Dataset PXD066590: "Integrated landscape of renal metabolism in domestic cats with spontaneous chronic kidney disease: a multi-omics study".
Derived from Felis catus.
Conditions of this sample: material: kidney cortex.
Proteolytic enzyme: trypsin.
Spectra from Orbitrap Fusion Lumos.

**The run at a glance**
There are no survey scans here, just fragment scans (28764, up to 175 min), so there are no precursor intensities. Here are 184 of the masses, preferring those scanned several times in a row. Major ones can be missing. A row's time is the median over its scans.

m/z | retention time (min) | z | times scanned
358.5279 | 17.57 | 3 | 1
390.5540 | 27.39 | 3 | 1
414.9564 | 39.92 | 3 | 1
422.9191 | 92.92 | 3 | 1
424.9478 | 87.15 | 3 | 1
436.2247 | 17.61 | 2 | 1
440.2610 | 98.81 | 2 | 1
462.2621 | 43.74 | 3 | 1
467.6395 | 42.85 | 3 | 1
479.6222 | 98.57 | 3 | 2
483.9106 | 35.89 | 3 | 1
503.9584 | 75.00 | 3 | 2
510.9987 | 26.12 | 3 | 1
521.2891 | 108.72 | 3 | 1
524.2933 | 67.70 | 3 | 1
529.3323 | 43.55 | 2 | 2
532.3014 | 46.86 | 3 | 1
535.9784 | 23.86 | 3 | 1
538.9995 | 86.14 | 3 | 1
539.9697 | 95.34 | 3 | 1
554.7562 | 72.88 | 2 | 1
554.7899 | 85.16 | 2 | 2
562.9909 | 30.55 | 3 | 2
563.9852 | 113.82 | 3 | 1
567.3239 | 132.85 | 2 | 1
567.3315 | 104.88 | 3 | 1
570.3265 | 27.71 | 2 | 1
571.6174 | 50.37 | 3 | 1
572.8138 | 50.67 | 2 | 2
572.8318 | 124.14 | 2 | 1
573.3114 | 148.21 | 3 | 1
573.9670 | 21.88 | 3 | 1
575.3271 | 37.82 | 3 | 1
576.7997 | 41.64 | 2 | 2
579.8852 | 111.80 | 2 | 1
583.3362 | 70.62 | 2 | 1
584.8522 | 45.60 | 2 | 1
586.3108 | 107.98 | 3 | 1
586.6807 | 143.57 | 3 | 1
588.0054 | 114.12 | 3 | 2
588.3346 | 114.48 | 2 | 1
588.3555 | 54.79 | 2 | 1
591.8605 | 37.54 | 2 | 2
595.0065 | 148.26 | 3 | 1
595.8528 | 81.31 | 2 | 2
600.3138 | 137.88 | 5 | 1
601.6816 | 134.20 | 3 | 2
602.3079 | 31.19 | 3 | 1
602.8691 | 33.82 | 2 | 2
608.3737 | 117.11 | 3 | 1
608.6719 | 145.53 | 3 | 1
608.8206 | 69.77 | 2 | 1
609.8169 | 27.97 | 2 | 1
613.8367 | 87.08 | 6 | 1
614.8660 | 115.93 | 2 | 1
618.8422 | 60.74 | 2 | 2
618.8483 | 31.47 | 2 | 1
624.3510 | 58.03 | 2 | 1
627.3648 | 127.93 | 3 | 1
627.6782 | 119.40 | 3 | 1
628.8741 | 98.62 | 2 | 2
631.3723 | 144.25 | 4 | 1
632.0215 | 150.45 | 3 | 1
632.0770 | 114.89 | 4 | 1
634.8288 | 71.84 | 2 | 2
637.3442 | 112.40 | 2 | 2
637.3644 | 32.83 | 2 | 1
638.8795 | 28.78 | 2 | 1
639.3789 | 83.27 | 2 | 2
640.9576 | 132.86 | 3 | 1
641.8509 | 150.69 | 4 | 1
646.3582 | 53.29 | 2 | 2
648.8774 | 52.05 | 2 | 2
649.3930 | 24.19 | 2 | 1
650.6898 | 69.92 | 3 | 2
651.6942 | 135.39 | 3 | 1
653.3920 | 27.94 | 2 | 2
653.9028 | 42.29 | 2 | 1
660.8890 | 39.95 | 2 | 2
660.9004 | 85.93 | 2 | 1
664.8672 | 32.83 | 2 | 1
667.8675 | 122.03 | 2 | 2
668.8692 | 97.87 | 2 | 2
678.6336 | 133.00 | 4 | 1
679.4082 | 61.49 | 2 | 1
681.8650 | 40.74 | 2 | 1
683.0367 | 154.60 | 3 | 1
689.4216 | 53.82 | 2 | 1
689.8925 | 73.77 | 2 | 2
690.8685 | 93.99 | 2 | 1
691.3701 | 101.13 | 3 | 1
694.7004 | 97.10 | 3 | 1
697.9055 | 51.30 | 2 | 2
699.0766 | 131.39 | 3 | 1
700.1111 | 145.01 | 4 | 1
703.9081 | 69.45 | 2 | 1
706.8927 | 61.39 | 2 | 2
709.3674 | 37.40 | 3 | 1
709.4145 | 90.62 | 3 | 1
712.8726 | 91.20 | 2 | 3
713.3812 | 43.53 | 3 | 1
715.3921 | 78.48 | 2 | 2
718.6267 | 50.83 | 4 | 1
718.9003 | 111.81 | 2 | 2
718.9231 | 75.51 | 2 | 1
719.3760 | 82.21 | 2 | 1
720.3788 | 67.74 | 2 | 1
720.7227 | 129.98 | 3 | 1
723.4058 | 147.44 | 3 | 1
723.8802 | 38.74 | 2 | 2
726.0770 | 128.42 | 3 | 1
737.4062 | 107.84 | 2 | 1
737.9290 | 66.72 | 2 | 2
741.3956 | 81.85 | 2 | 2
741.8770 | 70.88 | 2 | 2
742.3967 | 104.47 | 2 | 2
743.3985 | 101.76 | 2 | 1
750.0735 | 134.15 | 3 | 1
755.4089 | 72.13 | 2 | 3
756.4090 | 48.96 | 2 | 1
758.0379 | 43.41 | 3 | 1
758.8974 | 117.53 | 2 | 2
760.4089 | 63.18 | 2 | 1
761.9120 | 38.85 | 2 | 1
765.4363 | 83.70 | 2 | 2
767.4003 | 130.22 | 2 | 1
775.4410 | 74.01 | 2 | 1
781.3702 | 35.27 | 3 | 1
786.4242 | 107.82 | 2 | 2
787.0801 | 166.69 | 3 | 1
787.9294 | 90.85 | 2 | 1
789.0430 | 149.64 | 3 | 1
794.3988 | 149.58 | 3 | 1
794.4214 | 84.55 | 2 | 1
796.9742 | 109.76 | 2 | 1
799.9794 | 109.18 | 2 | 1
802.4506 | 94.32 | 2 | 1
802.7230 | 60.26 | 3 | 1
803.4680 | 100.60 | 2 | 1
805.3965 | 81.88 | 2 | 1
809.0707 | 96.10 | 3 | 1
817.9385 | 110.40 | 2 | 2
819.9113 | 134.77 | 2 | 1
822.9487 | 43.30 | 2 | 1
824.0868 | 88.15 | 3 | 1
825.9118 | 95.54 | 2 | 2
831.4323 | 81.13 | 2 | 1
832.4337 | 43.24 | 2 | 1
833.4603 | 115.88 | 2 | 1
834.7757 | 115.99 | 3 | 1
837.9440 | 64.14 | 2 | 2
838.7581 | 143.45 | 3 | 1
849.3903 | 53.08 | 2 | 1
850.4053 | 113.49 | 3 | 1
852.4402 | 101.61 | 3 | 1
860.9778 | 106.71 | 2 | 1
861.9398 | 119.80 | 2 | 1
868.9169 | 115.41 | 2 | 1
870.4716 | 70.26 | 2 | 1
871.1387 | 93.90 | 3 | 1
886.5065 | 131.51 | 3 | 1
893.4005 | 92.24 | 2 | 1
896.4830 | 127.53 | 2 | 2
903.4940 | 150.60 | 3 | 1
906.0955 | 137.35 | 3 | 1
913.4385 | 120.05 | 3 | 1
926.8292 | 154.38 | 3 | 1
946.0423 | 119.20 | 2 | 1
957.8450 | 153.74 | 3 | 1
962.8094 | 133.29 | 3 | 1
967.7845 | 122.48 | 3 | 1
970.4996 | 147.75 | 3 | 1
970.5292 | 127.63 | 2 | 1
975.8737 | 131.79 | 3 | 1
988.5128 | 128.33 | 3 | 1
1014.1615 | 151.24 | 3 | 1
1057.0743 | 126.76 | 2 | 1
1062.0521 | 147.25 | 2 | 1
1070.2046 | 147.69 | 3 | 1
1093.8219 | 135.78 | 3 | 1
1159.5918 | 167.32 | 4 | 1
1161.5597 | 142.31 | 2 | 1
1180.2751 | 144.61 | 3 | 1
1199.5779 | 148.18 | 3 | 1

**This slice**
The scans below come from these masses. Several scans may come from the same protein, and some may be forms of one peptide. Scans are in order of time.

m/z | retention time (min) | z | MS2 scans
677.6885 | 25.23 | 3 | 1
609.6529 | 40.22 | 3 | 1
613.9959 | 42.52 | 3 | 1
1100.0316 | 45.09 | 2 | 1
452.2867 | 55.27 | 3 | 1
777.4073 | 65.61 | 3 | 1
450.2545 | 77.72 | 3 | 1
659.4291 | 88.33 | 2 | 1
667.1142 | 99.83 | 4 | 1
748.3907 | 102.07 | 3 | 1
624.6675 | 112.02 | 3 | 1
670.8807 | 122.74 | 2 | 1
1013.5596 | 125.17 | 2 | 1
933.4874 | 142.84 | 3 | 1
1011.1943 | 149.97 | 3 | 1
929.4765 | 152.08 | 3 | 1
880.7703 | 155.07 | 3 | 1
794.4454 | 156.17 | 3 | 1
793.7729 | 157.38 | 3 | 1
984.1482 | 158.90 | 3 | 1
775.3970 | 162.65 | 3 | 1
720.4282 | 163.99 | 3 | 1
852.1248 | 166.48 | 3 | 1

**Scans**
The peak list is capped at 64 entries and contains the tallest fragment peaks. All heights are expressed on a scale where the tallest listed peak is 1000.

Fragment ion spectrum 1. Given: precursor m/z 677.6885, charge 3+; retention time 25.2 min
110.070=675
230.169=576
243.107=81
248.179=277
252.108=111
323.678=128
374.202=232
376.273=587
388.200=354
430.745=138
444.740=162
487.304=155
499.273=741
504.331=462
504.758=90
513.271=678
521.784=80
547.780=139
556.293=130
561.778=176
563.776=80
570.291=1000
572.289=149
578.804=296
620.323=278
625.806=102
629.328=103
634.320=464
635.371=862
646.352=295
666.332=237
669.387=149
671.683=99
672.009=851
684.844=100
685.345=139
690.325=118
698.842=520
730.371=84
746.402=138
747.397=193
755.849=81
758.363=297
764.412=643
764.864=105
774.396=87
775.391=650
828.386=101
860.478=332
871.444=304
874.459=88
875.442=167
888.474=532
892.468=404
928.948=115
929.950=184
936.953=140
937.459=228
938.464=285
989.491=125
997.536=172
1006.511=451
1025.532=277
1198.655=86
Likeliest peptide: (+229.16)-RMEELHNQEMQK(+229.16)
How sure: confident, 99%
Assigned peaks:
110.070=675 immonium H
230.169=576 whole tag
243.107=81 int(NQ)
248.179=277 none
252.108=111 int(HN)
323.678=128 b(3)++
374.202=232 none
376.273=587 y(1)
388.200=354 b(4)++
430.745=138 none
444.740=162 b(5)++
487.304=155 y(2)-NH3
499.273=741 none
504.331=462 y(2)
504.758=90 b(6)-NH3++
513.271=678 b(6)++
521.784=80 none
547.780=139 none
556.293=130 none
561.778=176 b(7)-NH3++
563.776=80 y(7)-NH3++
570.291=1000 b(7)++
572.289=149 y(7)++
578.804=296 none
620.323=278 y(8)-NH3++
625.806=102 b(8)-NH3++
629.328=103 b(3)-NH3
634.320=464 b(8)++
635.371=862 y(3)
646.352=295 b(3)
666.332=237 none
669.387=149 none
671.683=99 p-H2O+++
672.009=851 p-NH3+++
684.844=100 y(9)-NH3++
685.345=139 y(9)-NH3++ iso1
690.325=118 b(9)-NH3++
698.842=520 b(9)++
730.371=84 none
746.402=138 y(4)-H2O
747.397=193 a(4)
755.849=81 b(10)-NH3++
758.363=297 b(4)-NH3
764.412=643 y(4)
764.864=105 none
774.396=87 none
775.391=650 b(4)
828.386=101 b(11)++
860.478=332 a(5)
871.444=304 b(5)-NH3
874.459=88 y(5)-H2O
875.442=167 y(5)-NH3
888.474=532 b(5)
892.468=404 y(5)
928.948=115 none
929.950=184 none
936.953=140 none
937.459=228 none
938.464=285 none
989.491=125 y(6)-NH3
997.536=172 a(6)
1006.511=451 y(6)
1025.532=277 b(6)
1198.655=86 none

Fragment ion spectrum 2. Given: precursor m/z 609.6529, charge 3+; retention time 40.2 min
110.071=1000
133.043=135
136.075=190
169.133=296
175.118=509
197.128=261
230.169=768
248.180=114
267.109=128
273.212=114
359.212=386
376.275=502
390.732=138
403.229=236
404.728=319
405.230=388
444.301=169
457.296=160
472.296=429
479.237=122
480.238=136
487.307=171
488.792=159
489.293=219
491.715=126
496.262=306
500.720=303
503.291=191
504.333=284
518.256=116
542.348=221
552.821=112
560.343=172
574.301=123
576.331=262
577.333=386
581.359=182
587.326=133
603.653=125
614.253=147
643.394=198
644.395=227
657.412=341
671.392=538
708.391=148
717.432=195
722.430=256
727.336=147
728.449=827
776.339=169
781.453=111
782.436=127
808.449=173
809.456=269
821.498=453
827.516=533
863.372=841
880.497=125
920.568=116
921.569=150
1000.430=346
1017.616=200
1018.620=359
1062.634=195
Likeliest peptide: (+229.16)-VQISAVHSEEDIDR
How sure: confident, 99%
Assigned peaks:
110.071=1000 immonium H
133.043=135 none
136.075=190 none
169.133=296 none
175.118=509 y(1)
197.128=261 none
230.169=768 whole tag
248.180=114 none
267.109=128 none
273.212=114 none
359.212=386 none
376.275=502 none
390.732=138 none
403.229=236 y(3)
404.728=319 none
405.230=388 none
444.301=169 none
457.296=160 b(2)
472.296=429 none
479.237=122 none
480.238=136 none
487.307=171 none
488.792=159 none
489.293=219 none
491.715=126 y(8)-H2O++
496.262=306 none
500.720=303 y(8)++
503.291=191 none
504.333=284 none
518.256=116 y(4)
542.348=221 none
552.821=112 none
560.343=172 none
574.301=123 none
576.331=262 none
577.333=386 none
581.359=182 none
587.326=133 none
603.653=125 p-H2O+++
614.253=147 none
643.394=198 none
644.395=227 none
657.412=341 b(4)
671.392=538 none
708.391=148 none
717.432=195 none
722.430=256 none
727.336=147 none
728.449=827 b(5)
776.339=169 y(6)
781.453=111 none
782.436=127 none
808.449=173 none
809.456=269 none
821.498=453 none
827.516=533 b(6)
863.372=841 y(7)
880.497=125 none
920.568=116 none
921.569=150 none
1000.430=346 y(8)
1017.616=200 none
1018.620=359 none
1062.634=195 none

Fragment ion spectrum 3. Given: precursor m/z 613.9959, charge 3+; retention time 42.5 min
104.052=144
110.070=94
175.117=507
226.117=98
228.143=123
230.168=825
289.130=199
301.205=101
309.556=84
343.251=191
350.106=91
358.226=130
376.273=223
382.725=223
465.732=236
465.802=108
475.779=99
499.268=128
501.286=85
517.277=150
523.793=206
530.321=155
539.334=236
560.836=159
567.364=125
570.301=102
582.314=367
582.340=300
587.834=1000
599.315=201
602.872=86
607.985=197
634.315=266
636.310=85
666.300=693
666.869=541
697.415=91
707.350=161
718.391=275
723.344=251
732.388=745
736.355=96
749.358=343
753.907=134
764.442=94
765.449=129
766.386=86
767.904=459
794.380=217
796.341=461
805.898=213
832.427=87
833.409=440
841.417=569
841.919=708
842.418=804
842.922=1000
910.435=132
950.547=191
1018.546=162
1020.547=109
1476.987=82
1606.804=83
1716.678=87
Likeliest peptide: (+229.16)-LTEK(+229.16)EDTGMAMR
How sure: confident, 99%
Assigned peaks:
104.052=144 immonium M
110.070=94 none
175.117=507 y(1)
226.117=98 none
228.143=123 none
230.168=825 whole tag
289.130=199 y(2)-NH3
301.205=101 none
309.556=84 none
343.251=191 b(1)
350.106=91 none
358.226=130 none
376.273=223 none
382.725=223 none
465.732=236 none
465.802=108 b(4)++
475.779=99 none
499.268=128 none
501.286=85 none
517.277=150 none
523.793=206 none
530.321=155 b(5)++
539.334=236 none
560.836=159 none
567.364=125 none
570.301=102 none
582.314=367 none
582.340=300 none
587.834=1000 b(6)++
599.315=201 none
602.872=86 none
607.985=197 p-H2O+++
634.315=266 y(9)++
636.310=85 none
666.300=693 y(6)
666.869=541 b(8)++
697.415=91 none
707.350=161 none
718.391=275 none
723.344=251 none
732.388=745 b(9)++
736.355=96 none
749.358=343 y(11)++
753.907=134 none
764.442=94 none
765.449=129 none
766.386=86 none
767.904=459 b(10)++
794.380=217 none
796.341=461 none
805.898=213 none
832.427=87 none
833.409=440 none
841.417=569 none
841.919=708 none
842.418=804 none
842.922=1000 none
910.435=132 none
950.547=191 none
1018.546=162 none
1020.547=109 none
1476.987=82 none
1606.804=83 none
1716.678=87 none

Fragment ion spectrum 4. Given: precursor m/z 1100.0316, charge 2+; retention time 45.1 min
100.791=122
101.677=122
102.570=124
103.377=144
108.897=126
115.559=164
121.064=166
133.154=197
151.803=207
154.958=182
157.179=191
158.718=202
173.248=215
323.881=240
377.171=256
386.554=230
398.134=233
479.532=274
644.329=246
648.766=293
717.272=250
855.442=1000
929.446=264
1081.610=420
Likeliest peptide: (+229.16)-NGDQEVC(+57.02)AQYWGEGK(+229.16)
How sure: tentative, 60%
Competing matches: other (tentative, 40%)
Assigned peaks:
100.791=122 none
101.677=122 none
102.570=124 none
103.377=144 none
108.897=126 none
115.559=164 none
121.064=166 none
133.154=197 none
151.803=207 none
154.958=182 none
157.179=191 none
158.718=202 none
173.248=215 none
323.881=240 none
377.171=256 none
386.554=230 none
398.134=233 none
479.532=274 none
644.329=246 b(4)
648.766=293 none
717.272=250 none
855.442=1000 none
929.446=264 none
1081.610=420 none

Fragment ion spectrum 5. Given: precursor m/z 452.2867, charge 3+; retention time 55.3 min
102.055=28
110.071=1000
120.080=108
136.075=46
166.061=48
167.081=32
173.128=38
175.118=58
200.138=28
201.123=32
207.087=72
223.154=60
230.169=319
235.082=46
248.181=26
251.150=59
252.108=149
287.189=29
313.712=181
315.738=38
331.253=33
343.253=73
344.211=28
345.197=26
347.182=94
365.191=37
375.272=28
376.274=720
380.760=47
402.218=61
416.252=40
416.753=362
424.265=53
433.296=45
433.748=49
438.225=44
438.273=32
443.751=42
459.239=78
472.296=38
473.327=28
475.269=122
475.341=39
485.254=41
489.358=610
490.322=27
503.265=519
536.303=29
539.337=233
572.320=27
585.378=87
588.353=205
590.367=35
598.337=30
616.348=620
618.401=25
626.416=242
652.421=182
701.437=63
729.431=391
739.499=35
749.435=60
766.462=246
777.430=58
Likeliest peptide: (+229.16)-DGTIIHLK(+229.16)
How sure: confident, 99%
Assigned peaks:
102.055=28 none
110.071=1000 immonium H
120.080=108 none
136.075=46 none
166.061=48 none
167.081=32 none
173.128=38 none
175.118=58 none
200.138=28 none
201.123=32 none
207.087=72 none
223.154=60 int(IH-CO)
230.169=319 whole tag
235.082=46 none
248.181=26 none
251.150=59 int(IH)
252.108=149 none
287.189=29 none
313.712=181 y(3)++
315.738=38 none
331.253=33 none
343.253=73 none
344.211=28 none
345.197=26 b(1)
347.182=94 none
365.191=37 none
375.272=28 none
376.274=720 y(1)
380.760=47 none
402.218=61 b(2)
416.252=40 none
416.753=362 none
424.265=53 none
433.296=45 none
433.748=49 b(6)++
438.225=44 none
438.273=32 none
443.751=42 none
459.239=78 none
472.296=38 none
473.327=28 none
475.269=122 a(3)
475.341=39 none
485.254=41 b(3)-H2O
489.358=610 y(2)
490.322=27 none
503.265=519 b(3)
536.303=29 none
539.337=233 none
572.320=27 none
585.378=87 none
588.353=205 a(4)
590.367=35 none
598.337=30 b(4)-H2O
616.348=620 b(4)
618.401=25 none
626.416=242 y(3)
652.421=182 none
701.437=63 a(5)
729.431=391 b(5)
739.499=35 y(4)
749.435=60 none
766.462=246 none
777.430=58 none

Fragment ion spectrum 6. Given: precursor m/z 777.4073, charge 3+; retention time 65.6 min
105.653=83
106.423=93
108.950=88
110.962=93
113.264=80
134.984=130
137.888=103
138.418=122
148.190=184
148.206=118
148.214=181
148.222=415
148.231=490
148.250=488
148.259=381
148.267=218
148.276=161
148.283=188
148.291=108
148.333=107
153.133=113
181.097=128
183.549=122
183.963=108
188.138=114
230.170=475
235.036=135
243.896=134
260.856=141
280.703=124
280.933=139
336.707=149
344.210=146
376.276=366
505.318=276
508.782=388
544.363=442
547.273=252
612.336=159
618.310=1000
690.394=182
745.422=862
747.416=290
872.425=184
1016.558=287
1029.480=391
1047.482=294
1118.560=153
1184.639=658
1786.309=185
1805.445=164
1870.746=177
Likeliest peptide: (+229.16)-DMAAPGTSSVPAPTAGNAEK(+229.16)
How sure: fairly confident, 90%
Assigned peaks:
105.653=83 none
106.423=93 none
108.950=88 none
110.962=93 none
113.264=80 none
134.984=130 none
137.888=103 none
138.418=122 none
148.190=184 none
148.206=118 none
148.214=181 none
148.222=415 none
148.231=490 none
148.250=488 none
148.259=381 none
148.267=218 none
148.276=161 none
148.283=188 none
148.291=108 none
148.333=107 none
153.133=113 none
181.097=128 none
183.549=122 none
183.963=108 none
188.138=114 none
230.170=475 whole tag
235.036=135 none
243.896=134 none
260.856=141 none
280.703=124 none
280.933=139 none
336.707=149 none
344.210=146 none
376.276=366 y(1)
505.318=276 y(2)
508.782=388 y(8)++
544.363=442 none
547.273=252 b(3)
612.336=159 none
618.310=1000 b(4)
690.394=182 y(4)
745.422=862 none
747.416=290 y(5)
872.425=184 none
1016.558=287 y(8)
1029.480=391 b(9)-H2O
1047.482=294 b(9)
1118.560=153 none
1184.639=658 y(10)
1786.309=185 none
1805.445=164 none
1870.746=177 none

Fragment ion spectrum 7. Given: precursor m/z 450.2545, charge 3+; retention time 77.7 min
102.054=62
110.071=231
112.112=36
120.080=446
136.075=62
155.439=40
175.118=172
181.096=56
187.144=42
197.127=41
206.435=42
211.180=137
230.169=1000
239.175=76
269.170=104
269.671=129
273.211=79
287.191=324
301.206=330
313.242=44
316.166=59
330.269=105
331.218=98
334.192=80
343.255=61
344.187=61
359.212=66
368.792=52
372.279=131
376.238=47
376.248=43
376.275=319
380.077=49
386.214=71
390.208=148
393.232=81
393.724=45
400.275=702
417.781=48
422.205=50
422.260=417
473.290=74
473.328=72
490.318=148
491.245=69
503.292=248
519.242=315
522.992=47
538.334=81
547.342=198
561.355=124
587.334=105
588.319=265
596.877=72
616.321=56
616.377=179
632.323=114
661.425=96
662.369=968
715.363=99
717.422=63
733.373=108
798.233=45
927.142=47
Likeliest peptide: (+229.16)-EC(+57.02)LTLLSQR
How sure: confident, 99%
Assigned peaks:
102.054=62 immonium E
110.071=231 none
112.112=36 none
120.080=446 none
136.075=62 none
155.439=40 none
175.118=172 y(1)
181.096=56 none
187.144=42 none
197.127=41 none
206.435=42 none
211.180=137 none
230.169=1000 whole tag
239.175=76 none
269.170=104 none
269.671=129 none
273.211=79 none
287.191=324 none
301.206=330 none
313.242=44 none
316.166=59 none
330.269=105 none
331.218=98 a(1)
334.192=80 none
343.255=61 none
344.187=61 none
359.212=66 b(1)
368.792=52 none
372.279=131 none
376.238=47 none
376.248=43 none
376.275=319 none
380.077=49 none
386.214=71 none
390.208=148 y(3)
393.232=81 none
393.724=45 none
400.275=702 none
417.781=48 none
422.205=50 none
422.260=417 none
473.290=74 none
473.328=72 none
490.318=148 none
491.245=69 a(2)
503.292=248 y(4)
519.242=315 b(2)
522.992=47 none
538.334=81 none
547.342=198 none
561.355=124 none
587.334=105 none
588.319=265 none
596.877=72 none
616.321=56 none
616.377=179 y(5)
632.323=114 b(3)
661.425=96 none
662.369=968 none
715.363=99 b(4)-H2O
717.422=63 y(6)
733.373=108 b(4)
798.233=45 none
927.142=47 none

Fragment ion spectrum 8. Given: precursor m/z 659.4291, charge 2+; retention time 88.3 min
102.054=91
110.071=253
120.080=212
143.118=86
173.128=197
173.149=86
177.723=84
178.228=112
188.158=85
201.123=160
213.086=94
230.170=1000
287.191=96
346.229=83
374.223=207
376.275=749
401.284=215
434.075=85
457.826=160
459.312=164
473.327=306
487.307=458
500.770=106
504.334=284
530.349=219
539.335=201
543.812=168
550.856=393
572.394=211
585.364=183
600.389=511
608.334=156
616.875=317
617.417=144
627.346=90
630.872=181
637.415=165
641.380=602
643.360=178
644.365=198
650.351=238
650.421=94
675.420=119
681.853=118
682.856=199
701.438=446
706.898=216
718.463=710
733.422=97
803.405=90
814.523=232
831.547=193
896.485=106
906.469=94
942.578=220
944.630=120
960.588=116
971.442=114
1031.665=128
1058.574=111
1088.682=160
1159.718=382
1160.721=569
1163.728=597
Likeliest peptide: (+229.16)-GSLITLQK(+229.16)
How sure: confident, 99%
Assigned peaks:
102.054=91 none
110.071=253 none
120.080=212 none
143.118=86 none
173.128=197 none
173.149=86 none
177.723=84 none
178.228=112 none
188.158=85 none
201.123=160 none
213.086=94 none
230.170=1000 whole tag
287.191=96 b(1)
346.229=83 a(2)
374.223=207 b(2)
376.275=749 y(1)
401.284=215 none
434.075=85 none
457.826=160 none
459.312=164 a(3)
473.327=306 none
487.307=458 b(3)
500.770=106 none
504.334=284 y(2)
530.349=219 none
539.335=201 none
543.812=168 none
550.856=393 none
572.394=211 a(4)
585.364=183 none
600.389=511 b(4)
608.334=156 none
616.875=317 none
617.417=144 y(3)
627.346=90 none
630.872=181 none
637.415=165 none
641.380=602 none
643.360=178 none
644.365=198 none
650.351=238 none
650.421=94 p-H2O++
675.420=119 none
681.853=118 none
682.856=199 none
701.438=446 b(5)
706.898=216 none
718.463=710 y(4)
733.422=97 none
803.405=90 none
814.523=232 b(6)
831.547=193 y(5)
896.485=106 none
906.469=94 none
942.578=220 b(7)
944.630=120 y(6)
960.588=116 none
971.442=114 none
1031.665=128 y(7)
1058.574=111 none
1088.682=160 none
1159.718=382 none
1160.721=569 none
1163.728=597 none

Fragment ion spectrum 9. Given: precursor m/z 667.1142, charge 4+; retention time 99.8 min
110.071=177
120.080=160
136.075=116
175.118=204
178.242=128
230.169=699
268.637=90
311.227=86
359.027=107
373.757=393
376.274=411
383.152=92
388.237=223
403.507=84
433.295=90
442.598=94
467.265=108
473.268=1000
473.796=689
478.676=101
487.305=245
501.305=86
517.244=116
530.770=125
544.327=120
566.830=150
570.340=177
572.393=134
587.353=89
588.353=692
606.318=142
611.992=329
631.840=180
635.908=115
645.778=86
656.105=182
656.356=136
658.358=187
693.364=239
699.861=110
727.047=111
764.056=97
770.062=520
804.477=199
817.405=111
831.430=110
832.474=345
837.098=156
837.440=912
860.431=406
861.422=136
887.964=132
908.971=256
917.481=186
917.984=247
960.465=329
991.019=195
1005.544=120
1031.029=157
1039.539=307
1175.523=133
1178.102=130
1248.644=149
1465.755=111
Likeliest peptide: (+229.16)-GTVTPFPGFDERADAETLRK(+229.16)
How sure: confident, 99%
Assigned peaks:
110.071=177 none
120.080=160 immonium F
136.075=116 none
175.118=204 none
178.242=128 none
230.169=699 whole tag
268.637=90 none
311.227=86 none
359.027=107 none
373.757=393 y(4)++
376.274=411 y(1)
383.152=92 none
388.237=223 b(2)
403.507=84 none
433.295=90 none
442.598=94 none
467.265=108 none
473.268=1000 y(10)+++
473.796=689 y(6)++
478.676=101 none
487.305=245 b(3)
501.305=86 none
517.244=116 none
530.770=125 none
544.327=120 none
566.830=150 y(8)++
570.340=177 b(4)-H2O
572.393=134 none
587.353=89 none
588.353=692 b(4)
606.318=142 none
611.992=329 y(14)+++
631.840=180 none
635.908=115 none
645.778=86 none
656.105=182 none
656.356=136 none
658.358=187 none
693.364=239 y(16)+++
699.861=110 none
727.047=111 y(17)+++
764.056=97 b(19)+++
770.062=520 none
804.477=199 a(6)
817.405=111 none
831.430=110 none
832.474=345 b(6)
837.098=156 none
837.440=912 none
860.431=406 b(14)++
861.422=136 none
887.964=132 none
908.971=256 y(14)-NH3++
917.481=186 y(14)++
917.984=247 y(14)++ iso1
960.465=329 b(16)++
991.019=195 y(15)++
1005.544=120 none
1031.029=157 y(16)-NH3++
1039.539=307 y(16)++
1175.523=133 none
1178.102=130 none
1248.644=149 b(10)
1465.755=111 none

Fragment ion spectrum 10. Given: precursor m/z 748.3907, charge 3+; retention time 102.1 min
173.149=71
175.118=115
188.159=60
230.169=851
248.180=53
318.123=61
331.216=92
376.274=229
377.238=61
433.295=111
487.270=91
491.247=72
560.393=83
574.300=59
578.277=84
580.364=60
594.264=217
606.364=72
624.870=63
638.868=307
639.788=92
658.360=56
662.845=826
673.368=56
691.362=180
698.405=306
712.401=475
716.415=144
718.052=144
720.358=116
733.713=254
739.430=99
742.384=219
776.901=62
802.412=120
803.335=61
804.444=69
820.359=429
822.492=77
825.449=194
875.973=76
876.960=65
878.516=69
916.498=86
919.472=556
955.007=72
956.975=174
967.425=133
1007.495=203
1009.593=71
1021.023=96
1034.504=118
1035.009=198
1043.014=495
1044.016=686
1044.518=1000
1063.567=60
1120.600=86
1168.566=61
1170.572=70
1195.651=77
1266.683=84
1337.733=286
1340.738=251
Likeliest peptide: (+229.16)-TC(+57.02)SLLDK(+229.16)FPETTGC(+57.02)R
How sure: confident, 99%
Assigned peaks:
173.149=71 none
175.118=115 y(1)
188.159=60 none
230.169=851 whole tag
248.180=53 none
318.123=61 y(2)-NH3
331.216=92 b(1)
376.274=229 none
377.238=61 none
433.295=111 none
487.270=91 none
491.247=72 b(2)
560.393=83 none
574.300=59 none
578.277=84 b(3)
580.364=60 none
594.264=217 y(5)
606.364=72 none
624.870=63 none
638.868=307 b(7)++
639.788=92 none
658.360=56 none
662.845=826 y(9)++
673.368=56 none
691.362=180 b(4)
698.405=306 none
712.401=475 b(8)++
716.415=144 none
718.052=144 none
720.358=116 y(10)++
733.713=254 none
739.430=99 none
742.384=219 p-H2O+++
776.901=62 y(11)++
802.412=120 none
803.335=61 y(7)-NH3
804.444=69 b(5)
820.359=429 y(7)
822.492=77 none
825.449=194 b(10)++
875.973=76 b(11)++
876.960=65 y(13)++
878.516=69 none
916.498=86 none
919.472=556 b(6)
955.007=72 b(13)++
956.975=174 y(14)++
967.425=133 y(8)
1007.495=203 none
1009.593=71 none
1021.023=96 none
1034.504=118 none
1035.009=198 none
1043.014=495 none
1044.016=686 none
1044.518=1000 none
1063.567=60 none
1120.600=86 none
1168.566=61 none
1170.572=70 none
1195.651=77 none
1266.683=84 none
1337.733=286 none
1340.738=251 none
Further peaks fit a co-eluting peptide: (+229.16)-AGESVELFGK(+229.16), charge 2, m/z 747.93; its peaks: y(1) 376.274, y(2) 433.295, b(3) 487.270, b(4) 574.300, y(3) 580.364, b(5) 673.368, b(6) 802.412, y(5) 822.492

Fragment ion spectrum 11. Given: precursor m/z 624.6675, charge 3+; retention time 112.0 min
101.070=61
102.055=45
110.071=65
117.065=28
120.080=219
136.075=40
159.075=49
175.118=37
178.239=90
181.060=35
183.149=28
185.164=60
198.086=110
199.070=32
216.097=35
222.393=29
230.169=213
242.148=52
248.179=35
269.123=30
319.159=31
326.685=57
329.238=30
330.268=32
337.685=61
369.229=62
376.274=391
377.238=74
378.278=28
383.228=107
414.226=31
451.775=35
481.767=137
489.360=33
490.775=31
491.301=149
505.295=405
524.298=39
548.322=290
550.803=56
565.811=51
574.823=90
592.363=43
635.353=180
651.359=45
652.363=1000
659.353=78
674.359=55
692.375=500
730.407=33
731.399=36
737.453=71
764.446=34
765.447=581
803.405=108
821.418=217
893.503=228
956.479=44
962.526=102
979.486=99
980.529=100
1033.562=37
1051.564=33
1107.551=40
Likeliest peptide: (+229.16)-FQFIQSAEGSGDK(+229.16)
How sure: confident, 99%
Assigned peaks:
101.070=61 immonium Q
102.055=45 immonium E
110.071=65 none
117.065=28 none
120.080=219 immonium F
136.075=40 none
159.075=49 int(SA)
175.118=37 none
178.239=90 none
181.060=35 none
183.149=28 none
185.164=60 none
198.086=110 int(QS-H2O)
199.070=32 none
216.097=35 int(QS)
222.393=29 none
230.169=213 whole tag
242.148=52 int(IQ)
248.179=35 none
269.123=30 none
319.159=31 none
326.685=57 none
329.238=30 none
330.268=32 none
337.685=61 y(5)-H2O++
369.229=62 none
376.274=391 y(1)
377.238=74 b(1)
378.278=28 none
383.228=107 none
414.226=31 none
451.775=35 none
481.767=137 none
489.360=33 none
490.775=31 none
491.301=149 y(2)
505.295=405 b(2)
524.298=39 none
548.322=290 y(3)
550.803=56 none
565.811=51 none
574.823=90 none
592.363=43 none
635.353=180 y(4)
651.359=45 none
652.363=1000 b(3)
659.353=78 none
674.359=55 y(5)-H2O
692.375=500 y(5)
730.407=33 none
731.399=36 none
737.453=71 a(4)
764.446=34 none
765.447=581 b(4)
803.405=108 y(6)-H2O
821.418=217 y(6)
893.503=228 b(5)
956.479=44 none
962.526=102 b(6)-H2O
979.486=99 y(8)
980.529=100 b(6)
1033.562=37 b(7)-H2O
1051.564=33 b(7)
1107.551=40 y(9)

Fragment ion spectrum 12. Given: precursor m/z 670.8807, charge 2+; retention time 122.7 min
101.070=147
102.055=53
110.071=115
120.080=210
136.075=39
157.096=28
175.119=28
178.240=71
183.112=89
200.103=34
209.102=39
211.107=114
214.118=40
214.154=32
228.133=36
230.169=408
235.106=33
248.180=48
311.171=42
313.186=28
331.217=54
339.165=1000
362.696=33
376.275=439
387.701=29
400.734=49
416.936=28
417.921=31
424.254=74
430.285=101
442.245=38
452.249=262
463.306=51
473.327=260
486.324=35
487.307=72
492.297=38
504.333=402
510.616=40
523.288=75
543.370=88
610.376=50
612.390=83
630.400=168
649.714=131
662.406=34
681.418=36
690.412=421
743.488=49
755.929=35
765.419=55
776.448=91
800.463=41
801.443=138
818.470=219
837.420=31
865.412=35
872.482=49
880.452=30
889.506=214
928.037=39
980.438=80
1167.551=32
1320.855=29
Likeliest peptide: no confident match

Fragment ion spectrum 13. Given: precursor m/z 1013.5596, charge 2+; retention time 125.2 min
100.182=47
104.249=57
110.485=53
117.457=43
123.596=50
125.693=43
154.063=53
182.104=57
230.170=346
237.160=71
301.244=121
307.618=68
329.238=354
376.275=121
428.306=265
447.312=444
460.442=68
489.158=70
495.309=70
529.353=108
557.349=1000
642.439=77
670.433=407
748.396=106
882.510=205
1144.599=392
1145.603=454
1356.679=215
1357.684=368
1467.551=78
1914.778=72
Likeliest peptide: (+229.16)-VVEIPDPVEAGEDAK(+229.16)
How sure: confident, 99%
Assigned peaks:
100.182=47 none
104.249=57 none
110.485=53 none
117.457=43 none
123.596=50 none
125.693=43 none
154.063=53 none
182.104=57 none
230.170=346 whole tag
237.160=71 none
301.244=121 a(1)
307.618=68 none
329.238=354 b(1)
376.275=121 y(1)
428.306=265 b(2)
447.312=444 y(2)
460.442=68 none
489.158=70 none
495.309=70 none
529.353=108 a(3)
557.349=1000 b(3)
642.439=77 a(4)
670.433=407 b(4)
748.396=106 y(5)
882.510=205 b(6)
1144.599=392 y(9)
1145.603=454 y(9) iso1
1356.679=215 y(11)
1357.684=368 none
1467.551=78 none
1914.778=72 none

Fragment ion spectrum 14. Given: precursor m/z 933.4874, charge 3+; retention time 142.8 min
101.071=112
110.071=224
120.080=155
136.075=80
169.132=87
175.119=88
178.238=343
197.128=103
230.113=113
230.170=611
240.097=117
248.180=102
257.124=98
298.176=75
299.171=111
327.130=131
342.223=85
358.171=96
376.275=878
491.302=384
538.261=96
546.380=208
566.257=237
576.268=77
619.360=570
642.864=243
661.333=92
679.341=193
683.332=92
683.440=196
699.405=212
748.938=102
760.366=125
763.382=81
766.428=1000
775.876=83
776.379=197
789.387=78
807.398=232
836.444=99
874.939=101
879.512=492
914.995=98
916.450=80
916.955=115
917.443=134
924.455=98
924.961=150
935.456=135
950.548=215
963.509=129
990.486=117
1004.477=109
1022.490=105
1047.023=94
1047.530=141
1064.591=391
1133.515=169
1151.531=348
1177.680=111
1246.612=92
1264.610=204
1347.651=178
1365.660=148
Likeliest peptide: EAVEHLQQSELTQQLNALFQDK(+229.16)
How sure: confident, 99%
Assigned peaks:
101.071=112 immonium Q
110.071=224 immonium H
120.080=155 immonium F
136.075=80 none
169.132=87 none
175.119=88 none
178.238=343 none
197.128=103 none
230.113=113 int(TQ)
230.170=611 whole tag
240.097=117 none
248.180=102 none
257.124=98 int(QQ)
298.176=75 none
299.171=111 int(LNA)
327.130=131 none
342.223=85 none
358.171=96 int(TQQ)
376.275=878 y(1)
491.302=384 y(2)
538.261=96 a(5)
546.380=208 none
566.257=237 b(5)
576.268=77 b(10)++
619.360=570 y(3)
642.864=243 none
661.333=92 b(6)-H2O
679.341=193 b(6)
683.332=92 b(12)++
683.440=196 none
699.405=212 none
748.938=102 none
760.366=125 none
763.382=81 none
766.428=1000 y(4)
775.876=83 none
776.379=197 none
789.387=78 b(7)-H2O
807.398=232 b(7)
836.444=99 none
874.939=101 none
879.512=492 y(5)
914.995=98 none
916.450=80 b(16)-NH3++
916.955=115 b(16)-NH3++ iso1
917.443=134 b(8)-H2O
924.455=98 none
924.961=150 b(16)++
935.456=135 b(8)
950.548=215 y(6)
963.509=129 none
990.486=117 none
1004.477=109 b(9)-H2O
1022.490=105 b(9)
1047.023=94 none
1047.530=141 none
1064.591=391 y(7)
1133.515=169 b(10)-H2O
1151.531=348 b(10)
1177.680=111 y(8)
1246.612=92 b(11)-H2O
1264.610=204 b(11)
1347.651=178 b(12)-H2O
1365.660=148 b(12)

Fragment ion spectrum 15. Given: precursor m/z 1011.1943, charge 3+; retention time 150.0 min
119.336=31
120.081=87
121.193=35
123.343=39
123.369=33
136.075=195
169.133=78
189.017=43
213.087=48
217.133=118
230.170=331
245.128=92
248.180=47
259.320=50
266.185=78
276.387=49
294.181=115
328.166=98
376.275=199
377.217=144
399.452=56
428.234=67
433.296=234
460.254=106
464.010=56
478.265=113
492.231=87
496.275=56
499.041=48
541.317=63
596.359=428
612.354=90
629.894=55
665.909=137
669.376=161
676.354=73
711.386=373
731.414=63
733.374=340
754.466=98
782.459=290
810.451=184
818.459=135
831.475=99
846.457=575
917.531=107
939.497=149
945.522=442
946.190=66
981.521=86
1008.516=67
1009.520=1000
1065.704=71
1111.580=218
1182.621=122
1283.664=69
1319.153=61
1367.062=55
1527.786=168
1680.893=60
Likeliest peptide: (+229.16)-M(+15.99)DIAGIYPPVTTPFTATAEVDYGK(+229.16)
How sure: confident, 99%
Assigned peaks:
119.336=31 none
120.081=87 immonium F
121.193=35 none
123.343=39 none
123.369=33 none
136.075=195 immonium Y
169.133=78 none
189.017=43 none
213.087=48 none
217.133=118 int(PF-CO)
230.170=331 whole tag
245.128=92 int(PF)
248.180=47 none
259.320=50 none
266.185=78 none
276.387=49 none
294.181=115 int(PPV)
328.166=98 none
376.275=199 y(1)
377.217=144 none
399.452=56 none
428.234=67 b(2)-CH4SO
433.296=234 y(2)
460.254=106 none
464.010=56 none
478.265=113 none
492.231=87 b(2)
496.275=56 int(PPVTT)
499.041=48 none
541.317=63 b(3)-CH4SO
596.359=428 y(3)
612.354=90 b(4)-CH4SO
629.894=55 none
665.909=137 none
669.376=161 b(5)-CH4SO
676.354=73 b(4)
711.386=373 y(4)
731.414=63 none
733.374=340 b(5)
754.466=98 none
782.459=290 b(6)-CH4SO
810.451=184 y(5)
818.459=135 a(6)
831.475=99 none
846.457=575 b(6)
917.531=107 none
939.497=149 y(6)
945.522=442 b(7)-CH4SO
946.190=66 none
981.521=86 a(7)
1008.516=67 none
1009.520=1000 b(7)
1065.704=71 none
1111.580=218 y(8)
1182.621=122 y(9)
1283.664=69 y(10)
1319.153=61 none
1367.062=55 none
1527.786=168 y(12)
1680.893=60 none

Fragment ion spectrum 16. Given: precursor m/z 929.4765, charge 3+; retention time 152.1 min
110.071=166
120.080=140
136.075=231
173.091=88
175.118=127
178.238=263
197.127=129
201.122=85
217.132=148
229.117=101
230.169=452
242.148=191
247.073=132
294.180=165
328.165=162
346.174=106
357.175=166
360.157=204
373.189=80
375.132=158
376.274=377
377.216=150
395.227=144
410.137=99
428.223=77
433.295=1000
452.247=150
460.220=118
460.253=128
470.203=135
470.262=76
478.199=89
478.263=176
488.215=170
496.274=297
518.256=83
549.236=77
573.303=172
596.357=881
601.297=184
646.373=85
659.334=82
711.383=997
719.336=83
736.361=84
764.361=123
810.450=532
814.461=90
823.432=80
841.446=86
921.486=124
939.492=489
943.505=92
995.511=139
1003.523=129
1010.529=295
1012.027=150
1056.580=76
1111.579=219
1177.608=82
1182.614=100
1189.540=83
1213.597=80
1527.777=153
Compared with scan 15, this peptide measures about 245.15 Da lighter. Shared peaks include that scan's y(2), y(3), y(4), y(5), y(6), y(8), y(9) and y(12). Moved by the same mass: that scan's b(2) to 247.073, b(5) to 488.215, b(6) to 601.297, b(7) to 764.361.
Likeliest peptide: MDIAGIYPPVTTPFTATAEVDYGK(+229.16)
How sure: confident, 99%
Assigned peaks:
110.071=166 none
120.080=140 immonium F
136.075=231 immonium Y
173.091=88 int(TA)
175.118=127 none
178.238=263 none
197.127=129 int(PV)
201.122=85 int(VT)
217.132=148 none
229.117=101 int(DI)
230.169=452 whole tag
242.148=191 int(IAG)
247.073=132 b(2)
294.180=165 int(PPV)
328.165=162 int(TPF-H2O)
346.174=106 int(TPF)
357.175=166 int(DIAG)
360.157=204 b(3)
373.189=80 none
375.132=158 none
376.274=377 y(1)
377.216=150 none
395.227=144 int(PPVT)
410.137=99 none
428.223=77 none
433.295=1000 y(2)
452.247=150 none
460.220=118 a(5)
460.253=128 none
470.203=135 b(5)-H2O
470.262=76 none
478.199=89 none
478.263=176 none
488.215=170 b(5)
496.274=297 int(PPVTT)
518.256=83 int(PFTAT)
549.236=77 none
573.303=172 a(6)
596.357=881 y(3)
601.297=184 b(6)
646.373=85 none
659.334=82 none
711.383=997 y(4)
719.336=83 none
736.361=84 a(7)
764.361=123 b(7)
810.450=532 y(5)
814.461=90 none
823.432=80 none
841.446=86 none
921.486=124 y(6)-H2O
939.492=489 y(6)
943.505=92 none
995.511=139 none
1003.523=129 y(17)-NH3++
1010.529=295 y(7)
1012.027=150 y(17)++
1056.580=76 none
1111.579=219 y(8)
1177.608=82 none
1182.614=100 y(9)
1189.540=83 none
1213.597=80 none
1527.777=153 y(12)

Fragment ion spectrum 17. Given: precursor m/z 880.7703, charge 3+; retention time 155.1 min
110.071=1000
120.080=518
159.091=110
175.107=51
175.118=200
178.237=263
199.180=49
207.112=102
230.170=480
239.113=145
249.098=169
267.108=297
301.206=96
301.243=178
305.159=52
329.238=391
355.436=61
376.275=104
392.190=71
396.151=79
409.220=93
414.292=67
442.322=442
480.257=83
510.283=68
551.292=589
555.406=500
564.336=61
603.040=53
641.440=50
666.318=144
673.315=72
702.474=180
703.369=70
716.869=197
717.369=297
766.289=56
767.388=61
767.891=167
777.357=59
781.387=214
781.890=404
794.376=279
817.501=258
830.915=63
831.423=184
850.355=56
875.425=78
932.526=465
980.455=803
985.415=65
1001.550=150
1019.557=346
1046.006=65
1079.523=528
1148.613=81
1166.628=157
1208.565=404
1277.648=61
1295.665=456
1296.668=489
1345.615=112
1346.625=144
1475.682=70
Likeliest peptide: (+229.16)-VLIFDDSFEHEVWQDAASFR
How sure: confident, 99%
Assigned peaks:
110.071=1000 immonium H
120.080=518 immonium F
159.091=110 immonium W
175.107=51 none
175.118=200 y(1)
178.237=263 none
199.180=49 none
207.112=102 none
230.170=480 whole tag
239.113=145 int(EH-CO)
249.098=169 int(EH-H2O)
267.108=297 int(EH)
301.206=96 none
301.243=178 a(1)
305.159=52 y(2)-NH3
329.238=391 b(1)
355.436=61 none
376.275=104 none
392.190=71 y(3)-NH3
396.151=79 int(EHE)
409.220=93 y(3)
414.292=67 none
442.322=442 b(2)
480.257=83 y(4)
510.283=68 none
551.292=589 y(5)
555.406=500 b(3)
564.336=61 none
603.040=53 none
641.440=50 none
666.318=144 y(6)
673.315=72 y(11)++
702.474=180 b(4)
703.369=70 none
716.869=197 b(10)++
717.369=297 b(10)++ iso1
766.289=56 none
767.388=61 none
767.891=167 none
777.357=59 y(7)-NH3
781.387=214 b(11)++
781.890=404 none
794.376=279 y(7)
817.501=258 b(5)
830.915=63 b(12)++
831.423=184 none
850.355=56 none
875.425=78 none
932.526=465 b(6)
980.455=803 y(8)
985.415=65 none
1001.550=150 b(7)-H2O
1019.557=346 b(7)
1046.006=65 none
1079.523=528 y(9)
1148.613=81 b(8)-H2O
1166.628=157 b(8)
1208.565=404 y(10)
1277.648=61 b(9)-H2O
1295.665=456 b(9)
1296.668=489 b(9) iso1
1345.615=112 y(11)
1346.625=144 y(11) iso1
1475.682=70 none

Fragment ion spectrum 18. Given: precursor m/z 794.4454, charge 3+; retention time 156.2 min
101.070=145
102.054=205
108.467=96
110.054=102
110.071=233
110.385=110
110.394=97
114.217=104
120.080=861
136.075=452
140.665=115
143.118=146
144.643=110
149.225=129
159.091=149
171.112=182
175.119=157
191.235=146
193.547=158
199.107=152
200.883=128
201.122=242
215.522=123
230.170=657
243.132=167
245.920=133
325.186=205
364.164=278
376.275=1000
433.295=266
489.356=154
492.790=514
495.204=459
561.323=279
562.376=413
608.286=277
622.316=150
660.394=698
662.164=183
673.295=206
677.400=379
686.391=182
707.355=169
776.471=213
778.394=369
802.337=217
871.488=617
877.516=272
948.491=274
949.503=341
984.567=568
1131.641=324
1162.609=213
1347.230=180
Likeliest peptide: (+229.16)-LM(+15.99)AVPNLFMLETVDSVK(+229.16)
How sure: confident, 99%
Assigned peaks:
101.070=145 none
102.054=205 immonium E
108.467=96 none
110.054=102 none
110.071=233 none
110.385=110 none
110.394=97 none
114.217=104 none
120.080=861 immonium F
136.075=452 none
140.665=115 none
143.118=146 none
144.643=110 none
149.225=129 none
159.091=149 none
171.112=182 none
175.119=157 none
191.235=146 none
193.547=158 none
199.107=152 none
200.883=128 none
201.122=242 none
215.522=123 none
230.170=657 whole tag
243.132=167 none
245.920=133 none
325.186=205 int(PNL)
364.164=278 none
376.275=1000 y(1)
433.295=266 none
489.356=154 none
492.790=514 none
495.204=459 none
561.323=279 b(3)
562.376=413 y(3)
608.286=277 none
622.316=150 none
660.394=698 b(4)
662.164=183 none
673.295=206 none
677.400=379 y(4)
686.391=182 none
707.355=169 none
776.471=213 y(5)
778.394=369 none
802.337=217 none
871.488=617 b(6)
877.516=272 y(6)
948.491=274 none
949.503=341 none
984.567=568 b(7)
1131.641=324 b(8)
1162.609=213 none
1347.230=180 none

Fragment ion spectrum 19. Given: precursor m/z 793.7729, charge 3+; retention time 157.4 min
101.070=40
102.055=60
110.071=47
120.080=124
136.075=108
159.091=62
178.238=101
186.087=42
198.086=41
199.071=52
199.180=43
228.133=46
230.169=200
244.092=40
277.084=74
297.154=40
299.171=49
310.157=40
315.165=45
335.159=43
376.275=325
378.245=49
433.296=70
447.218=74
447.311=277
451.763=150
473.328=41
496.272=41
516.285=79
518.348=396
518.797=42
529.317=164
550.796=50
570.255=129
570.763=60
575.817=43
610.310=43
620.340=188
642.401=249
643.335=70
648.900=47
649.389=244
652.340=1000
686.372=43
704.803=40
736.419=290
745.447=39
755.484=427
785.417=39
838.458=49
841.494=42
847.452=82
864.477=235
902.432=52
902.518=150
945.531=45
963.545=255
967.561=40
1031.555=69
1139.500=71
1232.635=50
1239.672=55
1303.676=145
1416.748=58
Likeliest peptide: (+229.16)-ALDLLM(+15.99)ESNAIVQSMAAK(+229.16)
How sure: confident, 99%
Assigned peaks:
101.070=40 immonium Q
102.055=60 immonium E
110.071=47 none
120.080=124 none
136.075=108 none
159.091=62 none
178.238=101 none
186.087=42 int(NA)
198.086=41 none
199.071=52 none
199.180=43 none
228.133=46 int(VQ)
230.169=200 whole tag
244.092=40 none
277.084=74 int(M(+15.99)E)
297.154=40 int(VQS-H2O)
299.171=49 int(NAI)
310.157=40 none
315.165=45 int(VQS)
335.159=43 none
376.275=325 y(1)
378.245=49 none
433.296=70 none
447.218=74 none
447.311=277 y(2)
451.763=150 none
473.328=41 none
496.272=41 none
516.285=79 none
518.348=396 y(3)
518.797=42 none
529.317=164 b(3)
550.796=50 none
570.255=129 none
570.763=60 none
575.817=43 none
610.310=43 none
620.340=188 none
642.401=249 b(4)
643.335=70 none
648.900=47 none
649.389=244 y(4)
652.340=1000 none
686.372=43 none
704.803=40 none
736.419=290 y(5)
745.447=39 none
755.484=427 b(5)
785.417=39 none
838.458=49 none
841.494=42 none
847.452=82 y(6)-NH3
864.477=235 y(6)
902.432=52 none
902.518=150 b(6)
945.531=45 y(7)-H2O
963.545=255 y(7)
967.561=40 b(7)-CH4SO
1031.555=69 b(7)
1139.500=71 none
1232.635=50 b(9)
1239.672=55 b(10)-CH4SO
1303.676=145 b(10)
1416.748=58 b(11)

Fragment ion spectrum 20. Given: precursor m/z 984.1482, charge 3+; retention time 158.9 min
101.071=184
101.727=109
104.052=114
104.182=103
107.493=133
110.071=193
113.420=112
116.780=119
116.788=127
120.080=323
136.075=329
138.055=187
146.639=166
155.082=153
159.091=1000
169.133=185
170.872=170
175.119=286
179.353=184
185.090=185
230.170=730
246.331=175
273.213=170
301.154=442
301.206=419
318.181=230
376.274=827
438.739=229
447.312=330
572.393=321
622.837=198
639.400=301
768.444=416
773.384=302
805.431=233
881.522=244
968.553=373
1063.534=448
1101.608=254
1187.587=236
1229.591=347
Likeliest peptide: (+229.16)-APLQELSPTDEEALRMDFTSN(+0.98)GWL
How sure: fairly confident, 90%
Assigned peaks:
101.071=184 immonium Q
101.727=109 none
104.052=114 immonium M
104.182=103 none
107.493=133 none
110.071=193 none
113.420=112 none
116.780=119 none
116.788=127 none
120.080=323 immonium F
136.075=329 none
138.055=187 none
146.639=166 none
155.082=153 none
159.091=1000 immonium W
169.133=185 none
170.872=170 none
175.119=286 none
179.353=184 none
185.090=185 none
230.170=730 whole tag
246.331=175 none
273.213=170 a(1)
301.154=442 none
301.206=419 b(1)
318.181=230 y(2)
376.274=827 none
438.739=229 none
447.312=330 none
572.393=321 none
622.837=198 none
639.400=301 b(4)
768.444=416 b(5)
773.384=302 none
805.431=233 none
881.522=244 b(6)
968.553=373 b(7)
1063.534=448 b(17)++
1101.608=254 none
1187.587=236 b(19)++
1229.591=347 none

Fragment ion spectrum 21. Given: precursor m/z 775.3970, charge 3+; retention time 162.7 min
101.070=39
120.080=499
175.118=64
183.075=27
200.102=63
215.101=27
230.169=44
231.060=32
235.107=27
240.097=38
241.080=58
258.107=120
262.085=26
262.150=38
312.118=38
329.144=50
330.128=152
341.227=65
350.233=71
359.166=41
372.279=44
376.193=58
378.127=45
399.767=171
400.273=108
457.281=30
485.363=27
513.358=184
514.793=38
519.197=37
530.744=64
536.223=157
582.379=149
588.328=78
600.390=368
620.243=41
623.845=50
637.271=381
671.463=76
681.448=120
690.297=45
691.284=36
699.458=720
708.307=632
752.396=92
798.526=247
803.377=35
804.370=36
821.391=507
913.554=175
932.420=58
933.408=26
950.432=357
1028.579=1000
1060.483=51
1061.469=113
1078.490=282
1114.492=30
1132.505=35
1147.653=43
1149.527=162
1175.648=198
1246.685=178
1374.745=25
Likeliest peptide: (+229.16)-GILSVVDDFAQEIATC(+57.02)NSR
How sure: confident, 99%
Assigned peaks:
101.070=39 immonium Q
120.080=499 immonium F
175.118=64 y(1)
183.075=27 none
200.102=63 int(AQ)
215.101=27 int(VD)
230.169=44 whole tag
231.060=32 int(DD)
235.107=27 none
240.097=38 int(QE-H2O)
241.080=58 none
258.107=120 int(QE)
262.085=26 int(TC(+57.02))
262.150=38 y(2)
312.118=38 none
329.144=50 int(AQE)
330.128=152 int(VDD)
341.227=65 none
350.233=71 none
359.166=41 y(3)-NH3
372.279=44 a(2)
376.193=58 y(3)
378.127=45 int(DDF)
399.767=171 none
400.273=108 b(2)
457.281=30 none
485.363=27 a(3)
513.358=184 b(3)
514.793=38 none
519.197=37 y(4)-NH3
530.744=64 y(9)-H2O++
536.223=157 y(4)
582.379=149 b(4)-H2O
588.328=78 none
600.390=368 b(4)
620.243=41 y(5)-NH3
623.845=50 none
637.271=381 y(5)
671.463=76 a(5)
681.448=120 b(5)-H2O
690.297=45 y(6)-H2O
691.284=36 y(6)-NH3
699.458=720 b(5)
708.307=632 y(6)
752.396=92 none
798.526=247 b(6)
803.377=35 y(7)-H2O
804.370=36 y(7)-NH3
821.391=507 y(7)
913.554=175 b(7)
932.420=58 y(8)-H2O
933.408=26 y(8)-NH3
950.432=357 y(8)
1028.579=1000 b(8)
1060.483=51 y(9)-H2O
1061.469=113 y(9)-NH3
1078.490=282 y(9)
1114.492=30 none
1132.505=35 y(10)-NH3
1147.653=43 a(9)
1149.527=162 y(10)
1175.648=198 b(9)
1246.685=178 b(10)
1374.745=25 b(11)

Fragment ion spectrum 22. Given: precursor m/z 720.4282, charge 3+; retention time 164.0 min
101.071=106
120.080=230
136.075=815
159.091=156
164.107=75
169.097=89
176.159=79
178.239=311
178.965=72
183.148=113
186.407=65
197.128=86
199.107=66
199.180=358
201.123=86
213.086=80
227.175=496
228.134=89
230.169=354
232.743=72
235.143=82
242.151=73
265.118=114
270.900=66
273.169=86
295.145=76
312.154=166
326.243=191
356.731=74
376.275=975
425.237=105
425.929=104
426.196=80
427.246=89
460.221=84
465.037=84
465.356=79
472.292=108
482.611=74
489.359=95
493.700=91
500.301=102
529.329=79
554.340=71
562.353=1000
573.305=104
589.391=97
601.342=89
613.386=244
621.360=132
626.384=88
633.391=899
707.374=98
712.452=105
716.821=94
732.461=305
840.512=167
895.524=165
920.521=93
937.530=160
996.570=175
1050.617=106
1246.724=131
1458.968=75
Likeliest peptide: LLVVSNPVDILTYVAWK(+229.16)
How sure: confident, 98%
Assigned peaks:
101.071=106 none
120.080=230 none
136.075=815 immonium Y
159.091=156 immonium W
164.107=75 none
169.097=89 none
176.159=79 none
178.239=311 none
178.965=72 none
183.148=113 none
186.407=65 none
197.128=86 int(PV)
199.107=66 none
199.180=358 a(2)
201.123=86 none
213.086=80 none
227.175=496 b(2)
228.134=89 none
230.169=354 whole tag
232.743=72 none
235.143=82 none
242.151=73 none
265.118=114 int(TY)
270.900=66 none
273.169=86 y(2)-NH3++
295.145=76 none
312.154=166 int(PVD)
326.243=191 b(3)
356.731=74 none
376.275=975 y(1)
425.237=105 int(PVDI)
425.929=104 none
426.196=80 int(NPVD)
427.246=89 none
460.221=84 none
465.037=84 none
465.356=79 none
472.292=108 none
482.611=74 none
489.359=95 none
493.700=91 none
500.301=102 none
529.329=79 none
554.340=71 none
562.353=1000 y(2)
573.305=104 none
589.391=97 none
601.342=89 none
613.386=244 none
621.360=132 none
626.384=88 b(6)
633.391=899 y(3)
707.374=98 none
712.452=105 none
716.821=94 none
732.461=305 y(4)
840.512=167 none
895.524=165 y(5)
920.521=93 none
937.530=160 b(9)
996.570=175 y(6)
1050.617=106 b(10)
1246.724=131 none
1458.968=75 none

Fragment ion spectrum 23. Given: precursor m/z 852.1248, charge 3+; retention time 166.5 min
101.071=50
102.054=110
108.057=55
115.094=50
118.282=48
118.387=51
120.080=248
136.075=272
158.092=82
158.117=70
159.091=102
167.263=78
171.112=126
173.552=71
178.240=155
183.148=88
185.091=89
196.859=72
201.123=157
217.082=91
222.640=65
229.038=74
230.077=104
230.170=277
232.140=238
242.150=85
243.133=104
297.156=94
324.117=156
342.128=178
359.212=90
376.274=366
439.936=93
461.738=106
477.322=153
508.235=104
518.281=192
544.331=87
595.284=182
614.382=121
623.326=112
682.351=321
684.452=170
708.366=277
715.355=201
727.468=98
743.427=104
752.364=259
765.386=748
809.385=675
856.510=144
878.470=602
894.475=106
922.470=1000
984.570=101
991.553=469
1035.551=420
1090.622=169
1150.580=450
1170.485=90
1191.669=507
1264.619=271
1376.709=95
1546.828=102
Likeliest peptide: (+229.16)-EYTEGLLDNVTVLIGIAYEGR
How sure: confident, 99%
Assigned peaks:
101.071=50 none
102.054=110 immonium E
108.057=55 none
115.094=50 none
118.282=48 none
118.387=51 none
120.080=248 none
136.075=272 immonium Y
158.092=82 y(1)-NH3
158.117=70 none
159.091=102 none
167.263=78 none
171.112=126 int(GL)
173.552=71 none
178.240=155 none
183.148=88 none
185.091=89 none
196.859=72 none
201.123=157 int(VT)
217.082=91 none
222.640=65 none
229.038=74 none
230.077=104 int(DN)
230.170=277 whole tag
232.140=238 y(2)
242.150=85 int(GIA)
243.133=104 none
297.156=94 none
324.117=156 none
342.128=178 none
359.212=90 b(1)
376.274=366 none
439.936=93 none
461.738=106 none
477.322=153 none
508.235=104 none
518.281=192 none
544.331=87 none
595.284=182 y(5)
614.382=121 none
623.326=112 b(3)
682.351=321 none
684.452=170 none
708.366=277 y(6)
715.355=201 none
727.468=98 none
743.427=104 none
752.364=259 b(4)
765.386=748 y(7)
809.385=675 b(5)
856.510=144 none
878.470=602 y(8)
894.475=106 a(6)
922.470=1000 b(6)
984.570=101 none
991.553=469 y(9)
1035.551=420 b(7)
1090.622=169 y(10)
1150.580=450 b(8)
1170.485=90 none
1191.669=507 y(11)
1264.619=271 b(9)
1376.709=95 none
1546.828=102 none

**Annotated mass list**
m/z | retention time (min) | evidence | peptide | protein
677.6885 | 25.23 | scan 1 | (+229.16)-RMEELHNQEMQK(+229.16) | SFPQ
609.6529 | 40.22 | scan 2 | (+229.16)-VQISAVHSEEDIDR | GCAT
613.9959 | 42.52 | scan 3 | (+229.16)-LTEK(+229.16)EDTGMAMR | TGM2
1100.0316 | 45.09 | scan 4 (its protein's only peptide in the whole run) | (+229.16)-NGDQEVC(+57.02)AQYWGEGK(+229.16) (uncertain) | PTPRC, if the peptide is right (rests on one peptide)
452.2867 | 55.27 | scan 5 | (+229.16)-DGTIIHLK(+229.16) | PTPN6
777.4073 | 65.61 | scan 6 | (+229.16)-DMAAPGTSSVPAPTAGNAEK(+229.16) | DDX46
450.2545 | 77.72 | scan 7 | (+229.16)-EC(+57.02)LTLLSQR | Metaxin-1 (A0ABI7X0A5)
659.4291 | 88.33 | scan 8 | (+229.16)-GSLITLQK(+229.16) | ASPH
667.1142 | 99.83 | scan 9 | (+229.16)-GTVTPFPGFDERADAETLRK(+229.16) | ANXA5
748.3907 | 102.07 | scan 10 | (+229.16)-TC(+57.02)SLLDK(+229.16)FPETTGC(+57.02)R | ASPH
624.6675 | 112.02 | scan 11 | (+229.16)-FQFIQSAEGSGDK(+229.16) | MFGE8
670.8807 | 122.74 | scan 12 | not assigned | -
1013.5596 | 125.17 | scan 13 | (+229.16)-VVEIPDPVEAGEDAK(+229.16) | TGM2
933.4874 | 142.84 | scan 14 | EAVEHLQQSELTQQLNALFQDK(+229.16) | APOA4
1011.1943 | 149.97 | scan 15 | (+229.16)-M(+15.99)DIAGIYPPVTTPFTATAEVDYGK(+229.16) | HOGA1
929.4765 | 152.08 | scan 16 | MDIAGIYPPVTTPFTATAEVDYGK(+229.16) | HOGA1
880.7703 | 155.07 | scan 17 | (+229.16)-VLIFDDSFEHEVWQDAASFR | ASPH
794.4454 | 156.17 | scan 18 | (+229.16)-LM(+15.99)AVPNLFMLETVDSVK(+229.16) | PLPBP
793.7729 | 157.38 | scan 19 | (+229.16)-ALDLLM(+15.99)ESNAIVQSMAAK(+229.16) | GCAT
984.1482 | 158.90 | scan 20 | (+229.16)-APLQELSPTDEEALRMDFTSN(+0.98)GWL | HOGA1
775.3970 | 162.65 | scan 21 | (+229.16)-GILSVVDDFAQEIATC(+57.02)NSR | BCAM
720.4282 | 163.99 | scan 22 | LLVVSNPVDILTYVAWK(+229.16) | LDHA
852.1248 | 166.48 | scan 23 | (+229.16)-EYTEGLLDNVTVLIGIAYEGR | BPNT1

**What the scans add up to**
- Scans 2 and 19: 2 peptides of Aminotransferase class I/classII large domain-containing protein (GCAT, A0ABI8A3Y7). These scans cover residues 309-326 and 390-403 of its 419 residues.
- Scans 3 and 13: 2 peptides of Protein-glutamine gamma-glutamyltransferase 2 (TGM2, A0ABI7XZM1). These scans cover residues 568-579 and 738-752 of its 790 residues.
- Scans 8, 10 and 17: 3 peptides of Aspartate beta-hydroxylase (ASPH, A0ABI7WJA8). These scans cover residues 458-465, 667-681 and 736-755 of its 778 residues.
- Scans 15, 16 and 20: 2 peptides of 4-hydroxy-2-oxoglutarate aldolase 1 (HOGA1, A0ABI7Y8B5). These scans cover residues 33-56 and 141-164 of its 164 residues.